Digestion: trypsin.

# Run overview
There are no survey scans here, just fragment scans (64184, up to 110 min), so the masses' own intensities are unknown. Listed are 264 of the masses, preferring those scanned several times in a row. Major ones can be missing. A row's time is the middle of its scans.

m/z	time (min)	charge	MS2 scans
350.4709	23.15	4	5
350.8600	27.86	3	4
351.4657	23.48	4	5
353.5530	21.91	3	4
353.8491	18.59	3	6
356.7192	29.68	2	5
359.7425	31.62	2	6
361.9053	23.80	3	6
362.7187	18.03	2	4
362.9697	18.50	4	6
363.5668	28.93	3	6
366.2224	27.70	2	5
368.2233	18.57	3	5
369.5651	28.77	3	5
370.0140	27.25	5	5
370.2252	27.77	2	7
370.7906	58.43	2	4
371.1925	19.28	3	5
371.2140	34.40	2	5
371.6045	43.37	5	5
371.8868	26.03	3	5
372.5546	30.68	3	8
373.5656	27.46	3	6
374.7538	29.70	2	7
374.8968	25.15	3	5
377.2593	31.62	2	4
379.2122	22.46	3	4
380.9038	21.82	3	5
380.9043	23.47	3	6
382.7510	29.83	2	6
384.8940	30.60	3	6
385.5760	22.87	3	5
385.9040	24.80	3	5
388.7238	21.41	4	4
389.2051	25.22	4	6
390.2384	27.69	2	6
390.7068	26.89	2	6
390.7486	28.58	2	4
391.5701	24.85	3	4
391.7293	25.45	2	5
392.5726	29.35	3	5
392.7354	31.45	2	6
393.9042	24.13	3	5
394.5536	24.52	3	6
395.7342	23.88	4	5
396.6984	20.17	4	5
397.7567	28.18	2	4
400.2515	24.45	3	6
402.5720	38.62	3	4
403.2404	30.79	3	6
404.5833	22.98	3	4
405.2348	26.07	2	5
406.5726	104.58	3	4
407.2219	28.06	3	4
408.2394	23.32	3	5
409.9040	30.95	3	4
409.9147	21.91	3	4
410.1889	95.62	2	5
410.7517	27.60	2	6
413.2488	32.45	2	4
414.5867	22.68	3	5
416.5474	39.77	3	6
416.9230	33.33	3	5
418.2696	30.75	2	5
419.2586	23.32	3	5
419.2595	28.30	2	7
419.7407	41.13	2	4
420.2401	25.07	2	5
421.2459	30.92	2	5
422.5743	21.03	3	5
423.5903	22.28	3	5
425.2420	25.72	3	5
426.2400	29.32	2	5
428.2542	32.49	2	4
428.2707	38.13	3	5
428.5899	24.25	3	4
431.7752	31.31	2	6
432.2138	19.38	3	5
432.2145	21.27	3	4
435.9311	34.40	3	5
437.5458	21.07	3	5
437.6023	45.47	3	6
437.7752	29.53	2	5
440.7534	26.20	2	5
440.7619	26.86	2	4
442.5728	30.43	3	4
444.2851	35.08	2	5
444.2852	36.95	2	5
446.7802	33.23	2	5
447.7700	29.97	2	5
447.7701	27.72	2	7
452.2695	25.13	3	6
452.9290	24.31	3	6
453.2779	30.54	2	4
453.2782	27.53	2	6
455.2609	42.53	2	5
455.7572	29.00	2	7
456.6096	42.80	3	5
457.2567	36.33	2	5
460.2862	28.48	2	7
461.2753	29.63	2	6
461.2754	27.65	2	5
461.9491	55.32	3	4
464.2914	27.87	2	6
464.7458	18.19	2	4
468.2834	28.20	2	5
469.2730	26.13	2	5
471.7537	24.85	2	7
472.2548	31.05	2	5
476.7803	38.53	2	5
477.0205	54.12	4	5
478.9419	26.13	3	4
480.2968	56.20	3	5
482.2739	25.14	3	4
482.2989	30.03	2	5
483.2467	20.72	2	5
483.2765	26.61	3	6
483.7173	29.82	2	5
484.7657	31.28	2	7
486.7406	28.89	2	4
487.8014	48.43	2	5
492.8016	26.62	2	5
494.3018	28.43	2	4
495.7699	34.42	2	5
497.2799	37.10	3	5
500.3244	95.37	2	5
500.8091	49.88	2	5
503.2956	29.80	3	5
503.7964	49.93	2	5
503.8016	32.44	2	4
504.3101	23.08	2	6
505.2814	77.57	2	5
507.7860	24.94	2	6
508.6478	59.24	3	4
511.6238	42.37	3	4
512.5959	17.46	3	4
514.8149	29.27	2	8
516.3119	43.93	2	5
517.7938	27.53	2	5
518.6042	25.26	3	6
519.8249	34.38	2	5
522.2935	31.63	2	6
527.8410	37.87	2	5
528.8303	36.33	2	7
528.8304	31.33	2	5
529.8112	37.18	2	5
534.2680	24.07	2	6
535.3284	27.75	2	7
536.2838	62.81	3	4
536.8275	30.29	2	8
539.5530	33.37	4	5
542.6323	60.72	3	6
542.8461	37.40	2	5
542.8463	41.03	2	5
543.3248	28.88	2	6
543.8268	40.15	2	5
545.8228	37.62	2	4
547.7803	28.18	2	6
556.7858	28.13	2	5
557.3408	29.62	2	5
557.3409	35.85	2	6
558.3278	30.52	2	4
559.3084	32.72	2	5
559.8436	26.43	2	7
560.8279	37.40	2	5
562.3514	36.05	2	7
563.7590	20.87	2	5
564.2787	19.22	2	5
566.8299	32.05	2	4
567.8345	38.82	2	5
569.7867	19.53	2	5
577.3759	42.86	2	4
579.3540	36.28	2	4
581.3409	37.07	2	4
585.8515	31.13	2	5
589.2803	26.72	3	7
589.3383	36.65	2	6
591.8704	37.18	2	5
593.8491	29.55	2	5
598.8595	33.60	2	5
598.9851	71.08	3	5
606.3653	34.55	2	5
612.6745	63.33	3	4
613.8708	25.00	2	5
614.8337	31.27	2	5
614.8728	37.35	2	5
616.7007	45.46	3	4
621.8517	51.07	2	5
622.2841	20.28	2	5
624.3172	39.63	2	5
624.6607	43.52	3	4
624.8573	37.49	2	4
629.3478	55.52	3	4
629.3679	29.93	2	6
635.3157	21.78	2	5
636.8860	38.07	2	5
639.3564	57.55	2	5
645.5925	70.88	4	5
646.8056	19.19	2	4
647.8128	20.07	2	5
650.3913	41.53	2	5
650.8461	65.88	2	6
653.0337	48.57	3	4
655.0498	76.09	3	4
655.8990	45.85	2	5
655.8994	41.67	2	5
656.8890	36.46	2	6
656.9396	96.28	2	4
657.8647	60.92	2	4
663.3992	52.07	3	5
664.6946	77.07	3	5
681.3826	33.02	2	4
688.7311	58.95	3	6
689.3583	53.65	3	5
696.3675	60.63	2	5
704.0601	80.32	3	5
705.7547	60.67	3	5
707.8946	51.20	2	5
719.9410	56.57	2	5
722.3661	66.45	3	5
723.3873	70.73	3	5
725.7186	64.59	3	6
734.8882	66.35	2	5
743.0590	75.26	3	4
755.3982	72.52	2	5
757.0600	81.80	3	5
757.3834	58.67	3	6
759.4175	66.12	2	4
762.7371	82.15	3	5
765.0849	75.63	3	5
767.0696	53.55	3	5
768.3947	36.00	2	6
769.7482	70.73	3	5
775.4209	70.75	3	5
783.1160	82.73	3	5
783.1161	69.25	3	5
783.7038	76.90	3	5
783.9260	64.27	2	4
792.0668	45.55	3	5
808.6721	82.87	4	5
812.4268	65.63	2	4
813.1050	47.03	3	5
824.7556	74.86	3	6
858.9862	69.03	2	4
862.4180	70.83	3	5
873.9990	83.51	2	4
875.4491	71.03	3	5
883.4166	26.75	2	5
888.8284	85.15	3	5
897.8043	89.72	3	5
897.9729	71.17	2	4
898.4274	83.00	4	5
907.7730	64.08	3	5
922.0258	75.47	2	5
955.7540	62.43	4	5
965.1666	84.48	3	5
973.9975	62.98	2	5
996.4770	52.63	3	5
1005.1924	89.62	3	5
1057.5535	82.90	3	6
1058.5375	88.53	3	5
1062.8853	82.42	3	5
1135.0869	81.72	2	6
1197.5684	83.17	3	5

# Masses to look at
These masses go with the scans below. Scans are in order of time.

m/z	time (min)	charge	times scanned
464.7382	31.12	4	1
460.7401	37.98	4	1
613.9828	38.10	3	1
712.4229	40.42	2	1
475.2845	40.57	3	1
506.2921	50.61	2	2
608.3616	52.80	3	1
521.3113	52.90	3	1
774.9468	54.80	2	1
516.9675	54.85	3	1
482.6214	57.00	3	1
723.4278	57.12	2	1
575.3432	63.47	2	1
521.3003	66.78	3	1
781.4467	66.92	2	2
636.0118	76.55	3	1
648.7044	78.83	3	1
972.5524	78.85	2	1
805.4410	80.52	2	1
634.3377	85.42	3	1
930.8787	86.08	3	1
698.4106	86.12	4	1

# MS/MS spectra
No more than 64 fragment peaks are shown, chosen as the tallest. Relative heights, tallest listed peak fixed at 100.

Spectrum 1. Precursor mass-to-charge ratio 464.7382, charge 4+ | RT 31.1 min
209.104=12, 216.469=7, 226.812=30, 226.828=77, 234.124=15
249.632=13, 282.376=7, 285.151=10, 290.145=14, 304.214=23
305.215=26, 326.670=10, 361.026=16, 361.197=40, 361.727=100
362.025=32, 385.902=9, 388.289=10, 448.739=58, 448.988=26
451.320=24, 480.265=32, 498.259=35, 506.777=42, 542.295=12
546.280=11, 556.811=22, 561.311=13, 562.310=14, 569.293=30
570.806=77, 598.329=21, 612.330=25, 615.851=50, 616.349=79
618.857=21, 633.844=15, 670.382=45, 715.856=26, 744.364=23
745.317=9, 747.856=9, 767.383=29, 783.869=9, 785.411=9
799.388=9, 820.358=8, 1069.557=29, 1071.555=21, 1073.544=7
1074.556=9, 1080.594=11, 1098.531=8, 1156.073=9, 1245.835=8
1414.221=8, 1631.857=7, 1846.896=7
Rank 1: (tmtpro)-GPNRPGEAGM(ox)AHWR, probability 0.99
Peak annotations: 249.63 = y3(2+), 285.15 = y4(2+), 305.22 = whole tag, 361.20 = y2, 448.74 = precursor-CH4SO(4+), 448.99 = precursor-CH4SO(4+) isotope, 498.26 = y3, 506.78 = b7(2+), 542.30 = b8(2+), 569.29 = y4, 570.81 = b9(2+), 715.86 = y13-CH4SO(2+), 747.86 = y13(2+)

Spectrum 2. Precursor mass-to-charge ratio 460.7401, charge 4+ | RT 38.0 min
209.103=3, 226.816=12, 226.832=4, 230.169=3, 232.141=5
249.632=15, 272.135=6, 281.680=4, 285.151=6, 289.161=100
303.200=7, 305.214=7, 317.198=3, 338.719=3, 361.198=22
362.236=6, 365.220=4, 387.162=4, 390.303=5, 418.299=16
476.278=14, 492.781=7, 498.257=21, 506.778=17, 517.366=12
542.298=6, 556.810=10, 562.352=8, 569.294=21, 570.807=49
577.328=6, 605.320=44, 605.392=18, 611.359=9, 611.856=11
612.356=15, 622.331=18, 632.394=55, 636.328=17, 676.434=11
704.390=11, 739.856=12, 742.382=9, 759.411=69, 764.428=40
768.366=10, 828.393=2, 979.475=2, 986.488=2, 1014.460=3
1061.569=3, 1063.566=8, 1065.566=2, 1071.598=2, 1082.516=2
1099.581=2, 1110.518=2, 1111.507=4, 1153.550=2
Against scan 1, the neutral mass is about 15.99 Da lighter. Shared peaks include that scan's b7(2+), b8(2+), b9(2+), y2, y3, y3(2+), y4 and y4(2+). Moved by the same mass, divided by the ion's charge: that scan's y13(2+) to 739.86.
Rank 1: (tmtpro)-GPNRPGEAGMAHWR, probability 0.98
Peak annotations: 249.63 = y3(2+), 285.15 = y4(2+), 305.21 = whole tag, 361.20 = y2, 362.24 = b1, 365.22 = b4(2+), 498.26 = y3, 506.78 = b7(2+), 542.30 = b8(2+), 569.29 = y4, 570.81 = b9(2+), 636.33 = b10(2+), 739.86 = y13(2+), 828.39 = y7, 1014.46 = y9, 1065.57 = b8-H2O, 1111.51 = y10

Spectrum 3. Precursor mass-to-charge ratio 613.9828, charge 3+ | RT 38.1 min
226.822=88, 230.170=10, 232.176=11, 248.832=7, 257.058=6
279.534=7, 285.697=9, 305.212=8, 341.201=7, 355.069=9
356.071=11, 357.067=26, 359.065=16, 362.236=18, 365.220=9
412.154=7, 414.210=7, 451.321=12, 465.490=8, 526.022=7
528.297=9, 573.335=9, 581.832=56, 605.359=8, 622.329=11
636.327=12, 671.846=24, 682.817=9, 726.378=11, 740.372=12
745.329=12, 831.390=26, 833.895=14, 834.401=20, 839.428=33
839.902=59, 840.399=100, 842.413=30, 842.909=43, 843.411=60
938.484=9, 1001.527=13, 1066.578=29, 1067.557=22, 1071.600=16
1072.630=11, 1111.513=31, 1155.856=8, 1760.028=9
The same neutral mass as scan 2, in a different charge state and at about the same time. The peaks in common include that scan's b1, b4(2+), b10(2+) and y10.
Rank 1: (tmtpro)-GPNRPGEAGMAHWR, probability 0.90
Peak annotations: 305.21 = whole tag, 362.24 = b1, 365.22 = b4(2+), 573.34 = b3, 636.33 = b10(2+), 671.85 = b11(2+), 682.82 = y12-NH3(2+), 740.37 = b12(2+), 1111.51 = y10

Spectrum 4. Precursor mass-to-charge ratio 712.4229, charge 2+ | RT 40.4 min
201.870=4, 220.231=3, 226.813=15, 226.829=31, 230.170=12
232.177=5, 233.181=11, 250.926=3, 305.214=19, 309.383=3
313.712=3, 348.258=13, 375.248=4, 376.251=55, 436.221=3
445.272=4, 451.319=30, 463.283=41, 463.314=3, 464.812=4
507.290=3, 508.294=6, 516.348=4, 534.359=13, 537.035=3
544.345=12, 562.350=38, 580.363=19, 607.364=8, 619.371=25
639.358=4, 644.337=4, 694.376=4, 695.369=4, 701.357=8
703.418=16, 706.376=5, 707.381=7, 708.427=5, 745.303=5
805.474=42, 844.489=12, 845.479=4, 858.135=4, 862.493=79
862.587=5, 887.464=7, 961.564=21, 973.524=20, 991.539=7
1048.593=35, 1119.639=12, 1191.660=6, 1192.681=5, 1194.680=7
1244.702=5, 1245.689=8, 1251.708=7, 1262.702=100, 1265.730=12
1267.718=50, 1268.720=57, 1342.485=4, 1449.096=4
Rank 1: (tmtpro)-ASVGPQEK(tmtpro), probability 0.99
Peak annotations: 305.21 = whole tag, 348.26 = a1, 376.25 = b1, 445.27 = b2-H2O, 451.32 = y1, 463.28 = b2, 534.36 = a3, 544.35 = b3-H2O, 562.35 = b3, 580.36 = y2, 619.37 = b4, 703.42 = precursor-H2O(2+), 708.43 = y3, 805.47 = y4, 844.49 = b6, 862.49 = y5, 961.56 = y6, 973.52 = b7, 1048.59 = y7

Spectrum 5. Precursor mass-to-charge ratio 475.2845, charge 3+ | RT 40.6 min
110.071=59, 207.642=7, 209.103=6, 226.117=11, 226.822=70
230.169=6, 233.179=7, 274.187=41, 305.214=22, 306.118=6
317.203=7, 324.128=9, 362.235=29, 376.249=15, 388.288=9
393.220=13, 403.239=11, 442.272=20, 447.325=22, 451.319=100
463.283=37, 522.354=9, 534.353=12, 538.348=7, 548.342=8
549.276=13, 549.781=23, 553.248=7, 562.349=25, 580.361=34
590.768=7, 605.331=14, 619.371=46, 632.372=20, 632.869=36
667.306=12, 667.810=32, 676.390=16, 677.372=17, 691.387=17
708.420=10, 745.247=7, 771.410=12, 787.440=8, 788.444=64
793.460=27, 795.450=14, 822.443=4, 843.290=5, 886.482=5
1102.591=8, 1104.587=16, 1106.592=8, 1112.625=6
Same neutral mass as scan 4, at another charge and at about the same time. Shared peaks include scan 4's b1, b2, b3, b4, y1, y2 and y3.
Rank 1: (tmtpro)-ASVGPQEK(tmtpro), probability 0.99
Peak annotations: 305.21 = whole tag, 376.25 = b1, 403.24 = y4(2+), 451.32 = y1, 463.28 = b2, 534.35 = a3, 562.35 = b3, 580.36 = y2, 619.37 = b4, 691.39 = y3-NH3, 708.42 = y3, 788.44 = y4-NH3

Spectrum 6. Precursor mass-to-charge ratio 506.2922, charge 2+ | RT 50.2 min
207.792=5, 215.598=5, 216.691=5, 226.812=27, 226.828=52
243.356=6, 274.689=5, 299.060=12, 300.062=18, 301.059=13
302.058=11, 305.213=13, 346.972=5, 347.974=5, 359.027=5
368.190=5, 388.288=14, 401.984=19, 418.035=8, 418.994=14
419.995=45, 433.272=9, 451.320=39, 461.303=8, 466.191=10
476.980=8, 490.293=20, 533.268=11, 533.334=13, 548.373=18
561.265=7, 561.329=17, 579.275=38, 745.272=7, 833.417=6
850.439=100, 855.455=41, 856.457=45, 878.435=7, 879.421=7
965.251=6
Rank 1: no reliable match

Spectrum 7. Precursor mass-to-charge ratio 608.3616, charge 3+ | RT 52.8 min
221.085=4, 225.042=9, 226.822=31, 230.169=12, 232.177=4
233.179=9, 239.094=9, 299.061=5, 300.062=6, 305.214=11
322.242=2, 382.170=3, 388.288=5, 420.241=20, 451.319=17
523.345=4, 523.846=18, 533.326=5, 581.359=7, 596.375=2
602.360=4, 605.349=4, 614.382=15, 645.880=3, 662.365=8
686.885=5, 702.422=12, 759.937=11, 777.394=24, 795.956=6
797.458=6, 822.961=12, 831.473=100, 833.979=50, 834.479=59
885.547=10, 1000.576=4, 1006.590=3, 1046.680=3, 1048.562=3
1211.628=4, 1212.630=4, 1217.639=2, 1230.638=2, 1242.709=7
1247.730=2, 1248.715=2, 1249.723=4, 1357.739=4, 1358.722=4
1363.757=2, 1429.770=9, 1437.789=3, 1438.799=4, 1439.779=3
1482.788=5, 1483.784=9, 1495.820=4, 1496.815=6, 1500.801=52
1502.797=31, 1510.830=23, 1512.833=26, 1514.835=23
Rank 1: (tmtpro)-DLEDK(tmtpro)YK(tmtpro), probability 0.99
Peak annotations: 305.21 = whole tag, 420.24 = b1, 451.32 = y1, 523.85 = y3(2+), 533.33 = b2, 581.36 = y4(2+), 596.38 = y2-H2O, 602.36 = precursor-H2O(3+), 605.35 = b5(2+), 614.38 = y2, 645.88 = y5(2+), 662.37 = b3, 686.89 = b6(2+), 702.42 = y6(2+), 777.39 = b4, 1046.68 = y3

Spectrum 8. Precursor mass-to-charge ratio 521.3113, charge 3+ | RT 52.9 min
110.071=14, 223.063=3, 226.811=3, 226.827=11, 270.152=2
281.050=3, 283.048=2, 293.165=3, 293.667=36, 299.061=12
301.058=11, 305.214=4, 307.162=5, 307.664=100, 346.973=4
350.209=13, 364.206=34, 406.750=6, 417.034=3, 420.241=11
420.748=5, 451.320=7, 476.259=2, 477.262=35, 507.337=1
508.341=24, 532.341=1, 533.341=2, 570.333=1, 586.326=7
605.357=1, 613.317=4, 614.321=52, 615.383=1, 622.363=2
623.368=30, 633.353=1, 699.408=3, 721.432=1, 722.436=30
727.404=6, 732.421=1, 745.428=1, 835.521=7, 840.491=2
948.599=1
Rank 1: (tmtpro)-DGHLIVN(deam)GK(tmtpro), probability 0.99
Peak annotations: 110.07 = imm H, 305.21 = whole tag, 307.66 = b3(2+), 364.21 = b4(2+), 420.24 = b1, 420.75 = b5(2+), 451.32 = y1, 477.26 = b2, 508.34 = y2, 586.33 = a3, 605.36 = y3-H2O, 614.32 = b3, 623.37 = y3, 699.41 = a4, 722.44 = y4, 727.40 = b4, 835.52 = y5, 840.49 = b5, 948.60 = y6

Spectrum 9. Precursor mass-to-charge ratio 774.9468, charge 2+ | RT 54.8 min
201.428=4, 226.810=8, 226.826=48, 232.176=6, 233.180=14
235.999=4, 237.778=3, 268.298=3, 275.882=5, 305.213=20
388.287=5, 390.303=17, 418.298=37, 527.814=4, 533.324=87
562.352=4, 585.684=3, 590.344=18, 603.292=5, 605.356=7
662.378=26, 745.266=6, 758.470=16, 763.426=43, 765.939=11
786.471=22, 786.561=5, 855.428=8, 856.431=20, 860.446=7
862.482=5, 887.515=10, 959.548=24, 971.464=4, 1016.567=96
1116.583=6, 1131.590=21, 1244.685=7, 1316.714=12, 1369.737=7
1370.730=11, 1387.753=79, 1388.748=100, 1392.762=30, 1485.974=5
Rank 1: (tmtpro)-LDGPVTGN(-nh3)GK(tmtpro), probability 0.70
Peak annotations: 305.21 = whole tag, 390.30 = a1, 418.30 = b1, 533.32 = b2, 562.35 = a3, 590.34 = b3, 605.36 = y3, 662.38 = y4, 758.47 = a5, 763.43 = y5, 765.94 = precursor-H2O(2+), 786.47 = b5, 887.52 = b6, 959.55 = y7, 1016.57 = y8, 1131.59 = y9

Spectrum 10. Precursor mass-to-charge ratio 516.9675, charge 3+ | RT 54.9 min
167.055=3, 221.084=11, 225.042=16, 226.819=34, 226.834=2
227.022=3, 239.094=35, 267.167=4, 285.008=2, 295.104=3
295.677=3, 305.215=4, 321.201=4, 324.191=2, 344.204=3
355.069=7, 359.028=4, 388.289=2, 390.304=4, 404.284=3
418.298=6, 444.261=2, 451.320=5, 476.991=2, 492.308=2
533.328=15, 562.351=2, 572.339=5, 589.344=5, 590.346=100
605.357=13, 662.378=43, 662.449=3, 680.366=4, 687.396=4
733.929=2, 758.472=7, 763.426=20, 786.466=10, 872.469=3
Rank 1: (tmtpro)-LDGPVTGN(-nh3)GK(tmtpro), probability 0.70
Peak annotations: 305.22 = whole tag, 390.30 = a1, 418.30 = b1, 451.32 = y1, 533.33 = b2, 562.35 = a3, 572.34 = b3-H2O, 590.35 = b3, 605.36 = y3, 662.38 = y4, 687.40 = b4, 758.47 = a5, 763.43 = y5, 786.47 = b5

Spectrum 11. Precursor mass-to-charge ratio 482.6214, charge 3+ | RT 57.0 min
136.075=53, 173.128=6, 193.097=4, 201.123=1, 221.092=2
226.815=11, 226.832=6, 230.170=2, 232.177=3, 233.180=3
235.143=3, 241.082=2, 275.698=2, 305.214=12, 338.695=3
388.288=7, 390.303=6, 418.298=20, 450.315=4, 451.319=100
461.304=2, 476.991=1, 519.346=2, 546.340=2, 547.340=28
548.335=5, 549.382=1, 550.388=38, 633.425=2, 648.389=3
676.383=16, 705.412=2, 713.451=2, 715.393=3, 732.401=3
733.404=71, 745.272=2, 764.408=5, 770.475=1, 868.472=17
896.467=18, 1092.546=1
Rank 1: (tmtpro)-LEEGYVK(tmtpro), probability 0.99
Peak annotations: 136.08 = imm Y, 193.10 = int. GY-CO, 221.09 = int. GY, 275.70 = y2(2+), 305.21 = whole tag, 390.30 = a1, 418.30 = b1, 451.32 = y1, 519.35 = a2, 547.34 = b2, 550.39 = y2, 648.39 = a3, 676.38 = b3, 705.41 = a4, 713.45 = y3, 715.39 = b4-H2O, 733.40 = b4, 770.48 = y4, 868.47 = a5, 896.47 = b5

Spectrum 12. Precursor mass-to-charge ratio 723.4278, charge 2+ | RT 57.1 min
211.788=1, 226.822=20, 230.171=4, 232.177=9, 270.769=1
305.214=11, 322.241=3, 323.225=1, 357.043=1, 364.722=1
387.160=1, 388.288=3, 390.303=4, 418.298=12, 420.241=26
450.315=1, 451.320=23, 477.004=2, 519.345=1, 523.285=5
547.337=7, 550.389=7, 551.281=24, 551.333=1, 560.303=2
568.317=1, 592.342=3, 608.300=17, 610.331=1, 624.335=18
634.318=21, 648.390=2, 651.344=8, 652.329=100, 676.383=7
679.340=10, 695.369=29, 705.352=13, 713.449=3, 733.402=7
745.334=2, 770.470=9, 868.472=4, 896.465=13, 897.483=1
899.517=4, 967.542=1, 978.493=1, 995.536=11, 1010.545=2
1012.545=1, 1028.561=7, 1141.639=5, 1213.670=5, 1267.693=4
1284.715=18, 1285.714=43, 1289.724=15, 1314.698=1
The same neutral mass as scan 11, in a different charge state and at about the same time. Shared peaks include scan 11's b2, b3, b4, b5, y1, y2, y3 and y4.
Rank 1: (tmtpro)-LEEGYVK(tmtpro), probability 0.99
Peak annotations: 305.21 = whole tag, 390.30 = a1, 418.30 = b1, 451.32 = y1, 519.35 = a2, 547.34 = b2, 550.39 = y2, 648.39 = a3, 676.38 = b3, 713.45 = y3, 733.40 = b4, 770.47 = y4, 868.47 = a5, 896.47 = b5, 899.52 = y5, 967.54 = a6, 995.54 = b6, 1010.55 = y6-H2O, 1028.56 = y6

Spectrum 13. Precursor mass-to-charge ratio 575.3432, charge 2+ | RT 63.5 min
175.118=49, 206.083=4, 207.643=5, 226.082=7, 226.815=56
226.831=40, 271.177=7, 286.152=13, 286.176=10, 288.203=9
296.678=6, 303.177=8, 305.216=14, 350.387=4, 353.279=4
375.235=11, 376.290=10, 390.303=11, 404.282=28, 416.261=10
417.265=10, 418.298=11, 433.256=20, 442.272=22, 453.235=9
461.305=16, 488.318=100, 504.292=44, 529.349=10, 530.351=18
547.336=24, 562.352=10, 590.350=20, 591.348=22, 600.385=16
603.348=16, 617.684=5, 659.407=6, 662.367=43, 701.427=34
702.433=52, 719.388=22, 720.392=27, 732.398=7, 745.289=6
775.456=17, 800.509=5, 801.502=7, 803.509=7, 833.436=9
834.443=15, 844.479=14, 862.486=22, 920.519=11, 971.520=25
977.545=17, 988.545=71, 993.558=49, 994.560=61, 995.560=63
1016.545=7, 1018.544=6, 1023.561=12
Rank 1: (tmtpro)-IEDLSIR, probability 0.99
Peak annotations: 175.12 = y1, 271.18 = y2-NH3, 288.20 = y2, 305.22 = whole tag, 375.24 = y3, 390.30 = a1, 418.30 = b1, 488.32 = y4, 547.34 = b2, 603.35 = y5, 662.37 = b3, 732.40 = y6, 775.46 = b4, 844.48 = b5-H2O, 862.49 = b5
Probable second peptide in the scan: (tmtpro)-VGEENSVTAIIQR/3 at m/z 573.99, with 303.18 = y2, 416.26 = y3, 461.31 = b2, 529.35 = y4, 590.35 = b3, 600.39 = y5, 701.43 = y6, 719.39 = b4, 833.44 = b5

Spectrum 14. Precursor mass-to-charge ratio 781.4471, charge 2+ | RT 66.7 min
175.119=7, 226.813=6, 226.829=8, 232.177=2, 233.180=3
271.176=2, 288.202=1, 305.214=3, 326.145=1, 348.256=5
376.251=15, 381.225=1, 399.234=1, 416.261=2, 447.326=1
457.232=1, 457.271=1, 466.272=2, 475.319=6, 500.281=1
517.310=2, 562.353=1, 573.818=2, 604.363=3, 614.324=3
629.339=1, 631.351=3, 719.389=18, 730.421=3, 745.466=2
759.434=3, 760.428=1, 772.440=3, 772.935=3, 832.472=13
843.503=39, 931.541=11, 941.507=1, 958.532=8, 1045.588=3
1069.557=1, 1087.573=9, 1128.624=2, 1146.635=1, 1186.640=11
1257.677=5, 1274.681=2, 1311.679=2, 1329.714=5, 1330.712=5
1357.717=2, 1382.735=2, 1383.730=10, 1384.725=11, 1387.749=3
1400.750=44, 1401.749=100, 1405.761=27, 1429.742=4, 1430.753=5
Rank 1: (tmtpro)-AVEDLVNTQIR, probability 0.99
Peak annotations: 175.12 = y1, 271.18 = y2-NH3, 288.20 = y2, 305.21 = whole tag, 348.26 = a1, 376.25 = b1, 399.23 = y3-NH3, 416.26 = y3, 447.33 = a2, 457.23 = int. VEDL, 475.32 = b2, 500.28 = y4-NH3, 517.31 = y4, 604.36 = b3, 614.32 = y5-NH3, 631.35 = y5, 719.39 = b4, 730.42 = y6, 772.44 = precursor-H2O(2+), 772.94 = precursor-NH3(2+), 832.47 = b5, 843.50 = y7, 931.54 = b6, 941.51 = y8-NH3, 958.53 = y8, 1045.59 = b7, 1069.56 = y9-H2O, 1087.57 = y9, 1128.62 = b8-H2O, 1146.64 = b8, 1186.64 = y10, 1274.68 = b9

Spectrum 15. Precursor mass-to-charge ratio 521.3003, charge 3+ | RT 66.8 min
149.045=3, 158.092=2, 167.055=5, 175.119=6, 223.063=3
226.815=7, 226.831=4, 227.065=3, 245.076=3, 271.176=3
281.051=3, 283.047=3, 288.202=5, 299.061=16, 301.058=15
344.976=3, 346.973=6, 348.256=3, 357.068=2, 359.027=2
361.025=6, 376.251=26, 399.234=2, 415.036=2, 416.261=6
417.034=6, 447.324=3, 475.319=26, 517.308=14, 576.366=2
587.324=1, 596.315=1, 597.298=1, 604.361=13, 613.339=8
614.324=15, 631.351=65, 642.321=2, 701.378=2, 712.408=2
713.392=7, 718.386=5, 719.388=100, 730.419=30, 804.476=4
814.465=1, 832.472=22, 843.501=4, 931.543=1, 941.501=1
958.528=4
The same neutral mass as scan 14, at another charge and at about the same time. The peaks in common include that scan's y1, y2, y3, y4, y5, y6, y7 and y8.
Rank 1: (tmtpro)-AVEDLVNTQIR, probability 0.99
Peak annotations: 158.09 = y1-NH3, 175.12 = y1, 227.07 = int. ED-H2O, 245.08 = int. ED, 271.18 = y2-NH3, 288.20 = y2, 348.26 = a1, 376.25 = b1, 399.23 = y3-NH3, 416.26 = y3, 447.32 = a2, 475.32 = b2, 517.31 = y4, 576.37 = a3, 604.36 = b3, 613.34 = y5-H2O, 614.32 = y5-NH3, 631.35 = y5, 701.38 = b4-H2O, 712.41 = y6-H2O, 713.39 = y6-NH3, 719.39 = b4, 730.42 = y6, 804.48 = a5, 814.47 = b5-H2O, 832.47 = b5, 843.50 = y7, 931.54 = b6, 941.50 = y8-NH3, 958.53 = y8

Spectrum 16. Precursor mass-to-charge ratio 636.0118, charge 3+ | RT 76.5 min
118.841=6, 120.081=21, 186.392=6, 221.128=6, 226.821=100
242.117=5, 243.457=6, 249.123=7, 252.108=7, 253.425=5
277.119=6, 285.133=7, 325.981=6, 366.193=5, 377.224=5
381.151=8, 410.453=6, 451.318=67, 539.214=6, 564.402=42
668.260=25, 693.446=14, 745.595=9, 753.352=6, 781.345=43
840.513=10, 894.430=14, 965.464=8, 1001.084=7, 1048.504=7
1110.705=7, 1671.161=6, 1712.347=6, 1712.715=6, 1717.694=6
Rank 1: NHETGELLATFELK(tmtpro), probability 0.99
Peak annotations: 120.08 = imm F, 221.13 = int. TF-CO, 249.12 = int. TF, 252.11 = b2, 277.12 = int. FE, 381.15 = b3, 451.32 = y1, 539.21 = b5, 564.40 = y2, 668.26 = b6, 693.45 = y3, 753.35 = a7, 781.35 = b7, 840.51 = y4, 894.43 = b8, 965.46 = b9, 1048.50 = b10-H2O

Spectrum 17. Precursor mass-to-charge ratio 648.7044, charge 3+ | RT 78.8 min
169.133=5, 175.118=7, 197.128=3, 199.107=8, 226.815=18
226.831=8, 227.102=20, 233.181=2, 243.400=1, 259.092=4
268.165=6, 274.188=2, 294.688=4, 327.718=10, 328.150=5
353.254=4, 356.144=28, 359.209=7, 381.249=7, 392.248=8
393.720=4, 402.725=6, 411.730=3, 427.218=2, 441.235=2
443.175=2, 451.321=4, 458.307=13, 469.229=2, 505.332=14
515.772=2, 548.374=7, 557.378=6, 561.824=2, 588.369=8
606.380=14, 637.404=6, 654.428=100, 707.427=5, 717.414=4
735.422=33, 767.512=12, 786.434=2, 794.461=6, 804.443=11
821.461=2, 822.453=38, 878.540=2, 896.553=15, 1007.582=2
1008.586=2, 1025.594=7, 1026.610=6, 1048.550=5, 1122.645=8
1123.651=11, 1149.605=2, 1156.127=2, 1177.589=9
Rank 1: (tmtpro)-SLTESPEEIPVALVR, probability 0.99
Peak annotations: 169.13 = int. PV-CO, 175.12 = y1, 197.13 = int. PV, 199.11 = int. PE-CO, 227.10 = int. PE, 259.09 = int. EE, 268.17 = int. PVA, 274.19 = y2, 327.72 = y6(2+), 356.14 = int. PEE, 381.25 = int. IPVA, 392.25 = b1, 443.18 = int. ESPE, 458.31 = y4, 469.23 = int. PEEI, 505.33 = b2, 557.38 = y5, 561.82 = y10(2+), 588.37 = b3-H2O, 606.38 = b3, 637.40 = y6-NH3, 654.43 = y6, 707.43 = a4, 717.41 = b4-H2O, 735.42 = b4, 767.51 = y7, 794.46 = a5, 804.44 = b5-H2O, 822.45 = b5, 878.54 = y8-H2O, 896.55 = y8, 1007.58 = y9-H2O, 1008.59 = y9-NH3, 1025.59 = y9, 1048.55 = b7, 1122.65 = y10, 1177.59 = b8

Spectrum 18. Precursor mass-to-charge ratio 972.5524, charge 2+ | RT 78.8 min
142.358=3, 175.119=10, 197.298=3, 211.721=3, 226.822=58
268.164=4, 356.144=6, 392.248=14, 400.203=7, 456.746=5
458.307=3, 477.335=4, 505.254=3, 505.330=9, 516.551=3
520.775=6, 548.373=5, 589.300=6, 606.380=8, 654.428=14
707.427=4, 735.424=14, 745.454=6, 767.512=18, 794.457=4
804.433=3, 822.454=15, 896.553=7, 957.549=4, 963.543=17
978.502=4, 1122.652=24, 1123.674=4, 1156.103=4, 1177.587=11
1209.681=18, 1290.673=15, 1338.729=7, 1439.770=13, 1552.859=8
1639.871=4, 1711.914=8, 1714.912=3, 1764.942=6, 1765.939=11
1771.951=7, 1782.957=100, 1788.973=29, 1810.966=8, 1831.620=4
Same neutral mass as scan 17, at another charge and at about the same time. Recurring here: scan 17's b5, b8, y1, y4, y6, y7, y8 and y10.
Rank 1: (tmtpro)-SLTESPEEIPVALVR, probability 0.99
Peak annotations: 175.12 = y1, 268.16 = int. PVA, 356.14 = int. PEE, 392.25 = b1, 458.31 = y4, 477.34 = a2, 505.33 = b2, 606.38 = b3, 654.43 = y6, 707.43 = a4, 735.42 = b4, 767.51 = y7, 794.46 = a5, 804.43 = b5-H2O, 822.45 = b5, 896.55 = y8, 963.54 = precursor-H2O(2+), 1122.65 = y10, 1177.59 = b8, 1209.68 = y11, 1290.67 = b9, 1338.73 = y12, 1439.77 = y13, 1552.86 = y14

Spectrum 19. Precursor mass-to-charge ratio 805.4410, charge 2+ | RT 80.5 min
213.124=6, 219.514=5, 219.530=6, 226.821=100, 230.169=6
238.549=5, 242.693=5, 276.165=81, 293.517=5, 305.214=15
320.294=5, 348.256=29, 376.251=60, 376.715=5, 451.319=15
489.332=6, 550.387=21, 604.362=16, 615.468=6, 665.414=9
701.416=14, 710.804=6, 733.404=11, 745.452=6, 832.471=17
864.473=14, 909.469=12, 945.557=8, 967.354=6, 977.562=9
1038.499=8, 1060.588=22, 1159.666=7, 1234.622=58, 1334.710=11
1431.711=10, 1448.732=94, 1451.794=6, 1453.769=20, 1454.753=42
Rank 1: (tmtpro)-APVEYLLEDTR, probability 0.99
Peak annotations: 276.17 = y2, 305.21 = whole tag, 348.26 = a1, 376.25 = b1, 701.42 = b4, 864.47 = b5, 909.47 = y7, 977.56 = b6, 1038.50 = y8, 1234.62 = y10, 1334.71 = b9
Probable second peptide in the scan: (tmtpro)-ALDEVLDVK(tmtpro)/2 at m/z 805.49, with 451.32 = y1, 489.33 = b2, 550.39 = y2, 604.36 = b3, 665.41 = y3, 733.40 = b4, 832.47 = b5, 945.56 = b6

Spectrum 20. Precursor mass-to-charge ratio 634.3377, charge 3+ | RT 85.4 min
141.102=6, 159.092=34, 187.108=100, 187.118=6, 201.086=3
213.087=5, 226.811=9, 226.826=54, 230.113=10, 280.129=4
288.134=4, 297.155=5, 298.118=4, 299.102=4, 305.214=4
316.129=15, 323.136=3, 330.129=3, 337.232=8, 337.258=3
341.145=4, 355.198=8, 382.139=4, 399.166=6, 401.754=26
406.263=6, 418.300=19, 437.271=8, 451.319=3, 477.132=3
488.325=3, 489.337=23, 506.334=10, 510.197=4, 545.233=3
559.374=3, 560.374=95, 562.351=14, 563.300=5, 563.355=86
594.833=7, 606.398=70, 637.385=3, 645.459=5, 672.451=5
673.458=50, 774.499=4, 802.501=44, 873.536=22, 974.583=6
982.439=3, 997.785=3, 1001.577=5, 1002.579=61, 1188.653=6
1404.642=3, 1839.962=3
Rank 1: (tmtpro)-LAAIEAEWETQPAPA, probability 0.99
Peak annotations: 159.09 = imm W, 187.11 = y2, 201.09 = int. EA, 230.11 = int. TQ, 288.13 = int. EW-CO, 297.16 = int. QPA, 298.12 = int. EW-H2O, 305.21 = whole tag, 316.13 = int. EW, 330.13 = int. EAE, 355.20 = y4, 418.30 = b1, 489.34 = b2, 545.23 = int. WETQ, 560.37 = b3, 645.46 = a4, 673.46 = b4, 802.50 = b5, 873.54 = b6, 974.58 = a7, 1002.58 = b7, 1188.65 = b8

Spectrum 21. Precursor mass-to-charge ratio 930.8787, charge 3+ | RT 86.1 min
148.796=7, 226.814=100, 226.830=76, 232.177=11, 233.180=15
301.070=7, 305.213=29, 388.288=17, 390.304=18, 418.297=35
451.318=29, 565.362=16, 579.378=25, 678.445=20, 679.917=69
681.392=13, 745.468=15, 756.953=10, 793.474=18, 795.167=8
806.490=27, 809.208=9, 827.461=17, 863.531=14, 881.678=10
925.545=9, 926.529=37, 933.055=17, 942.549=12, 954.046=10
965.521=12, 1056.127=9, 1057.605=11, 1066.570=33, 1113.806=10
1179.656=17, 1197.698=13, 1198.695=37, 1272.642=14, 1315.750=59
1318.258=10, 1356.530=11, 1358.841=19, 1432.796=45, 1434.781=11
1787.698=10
Rank 1: (tmtpro)-IFDFVK(tmtpro)PGVITGDDVQK(tmtpro), probability 0.99
Peak annotations: 305.21 = whole tag, 390.30 = a1, 418.30 = b1, 451.32 = y1, 565.36 = b2, 579.38 = y2, 678.45 = y3, 679.92 = b6(2+), 756.95 = b8(2+), 793.47 = y4, 806.49 = b9(2+), 827.46 = b4, 926.53 = b5, 933.06 = y12(2+), 965.52 = y6, 1056.13 = y14(2+), 1066.57 = y7, 1179.66 = y8, 1358.84 = b6, 1432.80 = y11

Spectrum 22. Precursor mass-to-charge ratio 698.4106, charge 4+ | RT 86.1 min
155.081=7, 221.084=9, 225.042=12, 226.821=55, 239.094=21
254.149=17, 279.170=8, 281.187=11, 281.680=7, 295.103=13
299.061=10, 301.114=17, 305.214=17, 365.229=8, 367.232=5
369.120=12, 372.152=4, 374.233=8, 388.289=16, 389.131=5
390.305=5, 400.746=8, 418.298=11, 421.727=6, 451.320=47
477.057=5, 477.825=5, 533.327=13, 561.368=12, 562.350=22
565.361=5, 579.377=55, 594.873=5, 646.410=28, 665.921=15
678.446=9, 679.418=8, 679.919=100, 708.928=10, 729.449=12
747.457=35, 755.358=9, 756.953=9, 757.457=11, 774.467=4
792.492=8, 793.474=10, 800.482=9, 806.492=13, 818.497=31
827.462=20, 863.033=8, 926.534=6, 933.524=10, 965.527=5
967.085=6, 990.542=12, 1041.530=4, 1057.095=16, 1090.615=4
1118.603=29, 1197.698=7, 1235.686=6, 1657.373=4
The same neutral mass as scan 21, at another charge and at about the same time. The peaks in common include that scan's b6(2+), b8(2+), b9(2+), y1, y2, y3, y4 and y6.
Rank 1: (tmtpro)-IFDFVK(tmtpro)PGVITGDDVQK(tmtpro), probability 0.99
Peak annotations: 254.15 = int. PGV, 281.68 = y2-NH3(2+), 305.21 = whole tag, 367.23 = int. PGVI, 389.13 = int. TGDD, 390.31 = a1, 418.30 = b1, 451.32 = y1, 561.37 = y2-H2O, 562.35 = y2-NH3, 565.36 = b2, 579.38 = y2, 678.45 = y3, 679.92 = b6(2+), 756.95 = b8(2+), 757.46 = b8(2+) isotope, 793.47 = y4, 806.49 = b9(2+), 827.46 = b4, 863.03 = b10(2+), 926.53 = b5, 965.53 = y6, 1057.10 = b14(2+)

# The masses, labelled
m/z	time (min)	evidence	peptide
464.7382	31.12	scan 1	(tmtpro)-GPNRPGEAGM(ox)AHWR
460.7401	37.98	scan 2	(tmtpro)-GPNRPGEAGMAHWR
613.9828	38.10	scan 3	(tmtpro)-GPNRPGEAGMAHWR
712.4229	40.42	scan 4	(tmtpro)-ASVGPQEK(tmtpro)
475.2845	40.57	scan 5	(tmtpro)-ASVGPQEK(tmtpro)
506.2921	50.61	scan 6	no label
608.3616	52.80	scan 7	(tmtpro)-DLEDK(tmtpro)YK(tmtpro)
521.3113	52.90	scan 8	(tmtpro)-DGHLIVN(deam)GK(tmtpro)
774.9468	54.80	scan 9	(tmtpro)-LDGPVTGN(-nh3)GK(tmtpro) (uncertain)
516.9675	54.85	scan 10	(tmtpro)-LDGPVTGN(-nh3)GK(tmtpro) (uncertain)
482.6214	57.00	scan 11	(tmtpro)-LEEGYVK(tmtpro)
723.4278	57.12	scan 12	(tmtpro)-LEEGYVK(tmtpro)
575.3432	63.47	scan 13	(tmtpro)-IEDLSIR
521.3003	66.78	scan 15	(tmtpro)-AVEDLVNTQIR
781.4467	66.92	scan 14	(tmtpro)-AVEDLVNTQIR
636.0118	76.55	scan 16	NHETGELLATFELK(tmtpro)
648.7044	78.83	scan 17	(tmtpro)-SLTESPEEIPVALVR
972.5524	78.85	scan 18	(tmtpro)-SLTESPEEIPVALVR
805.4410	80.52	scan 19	(tmtpro)-APVEYLLEDTR
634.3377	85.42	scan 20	(tmtpro)-LAAIEAEWETQPAPA
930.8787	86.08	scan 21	(tmtpro)-IFDFVK(tmtpro)PGVITGDDVQK(tmtpro)
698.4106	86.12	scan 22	(tmtpro)-IFDFVK(tmtpro)PGVITGDDVQK(tmtpro)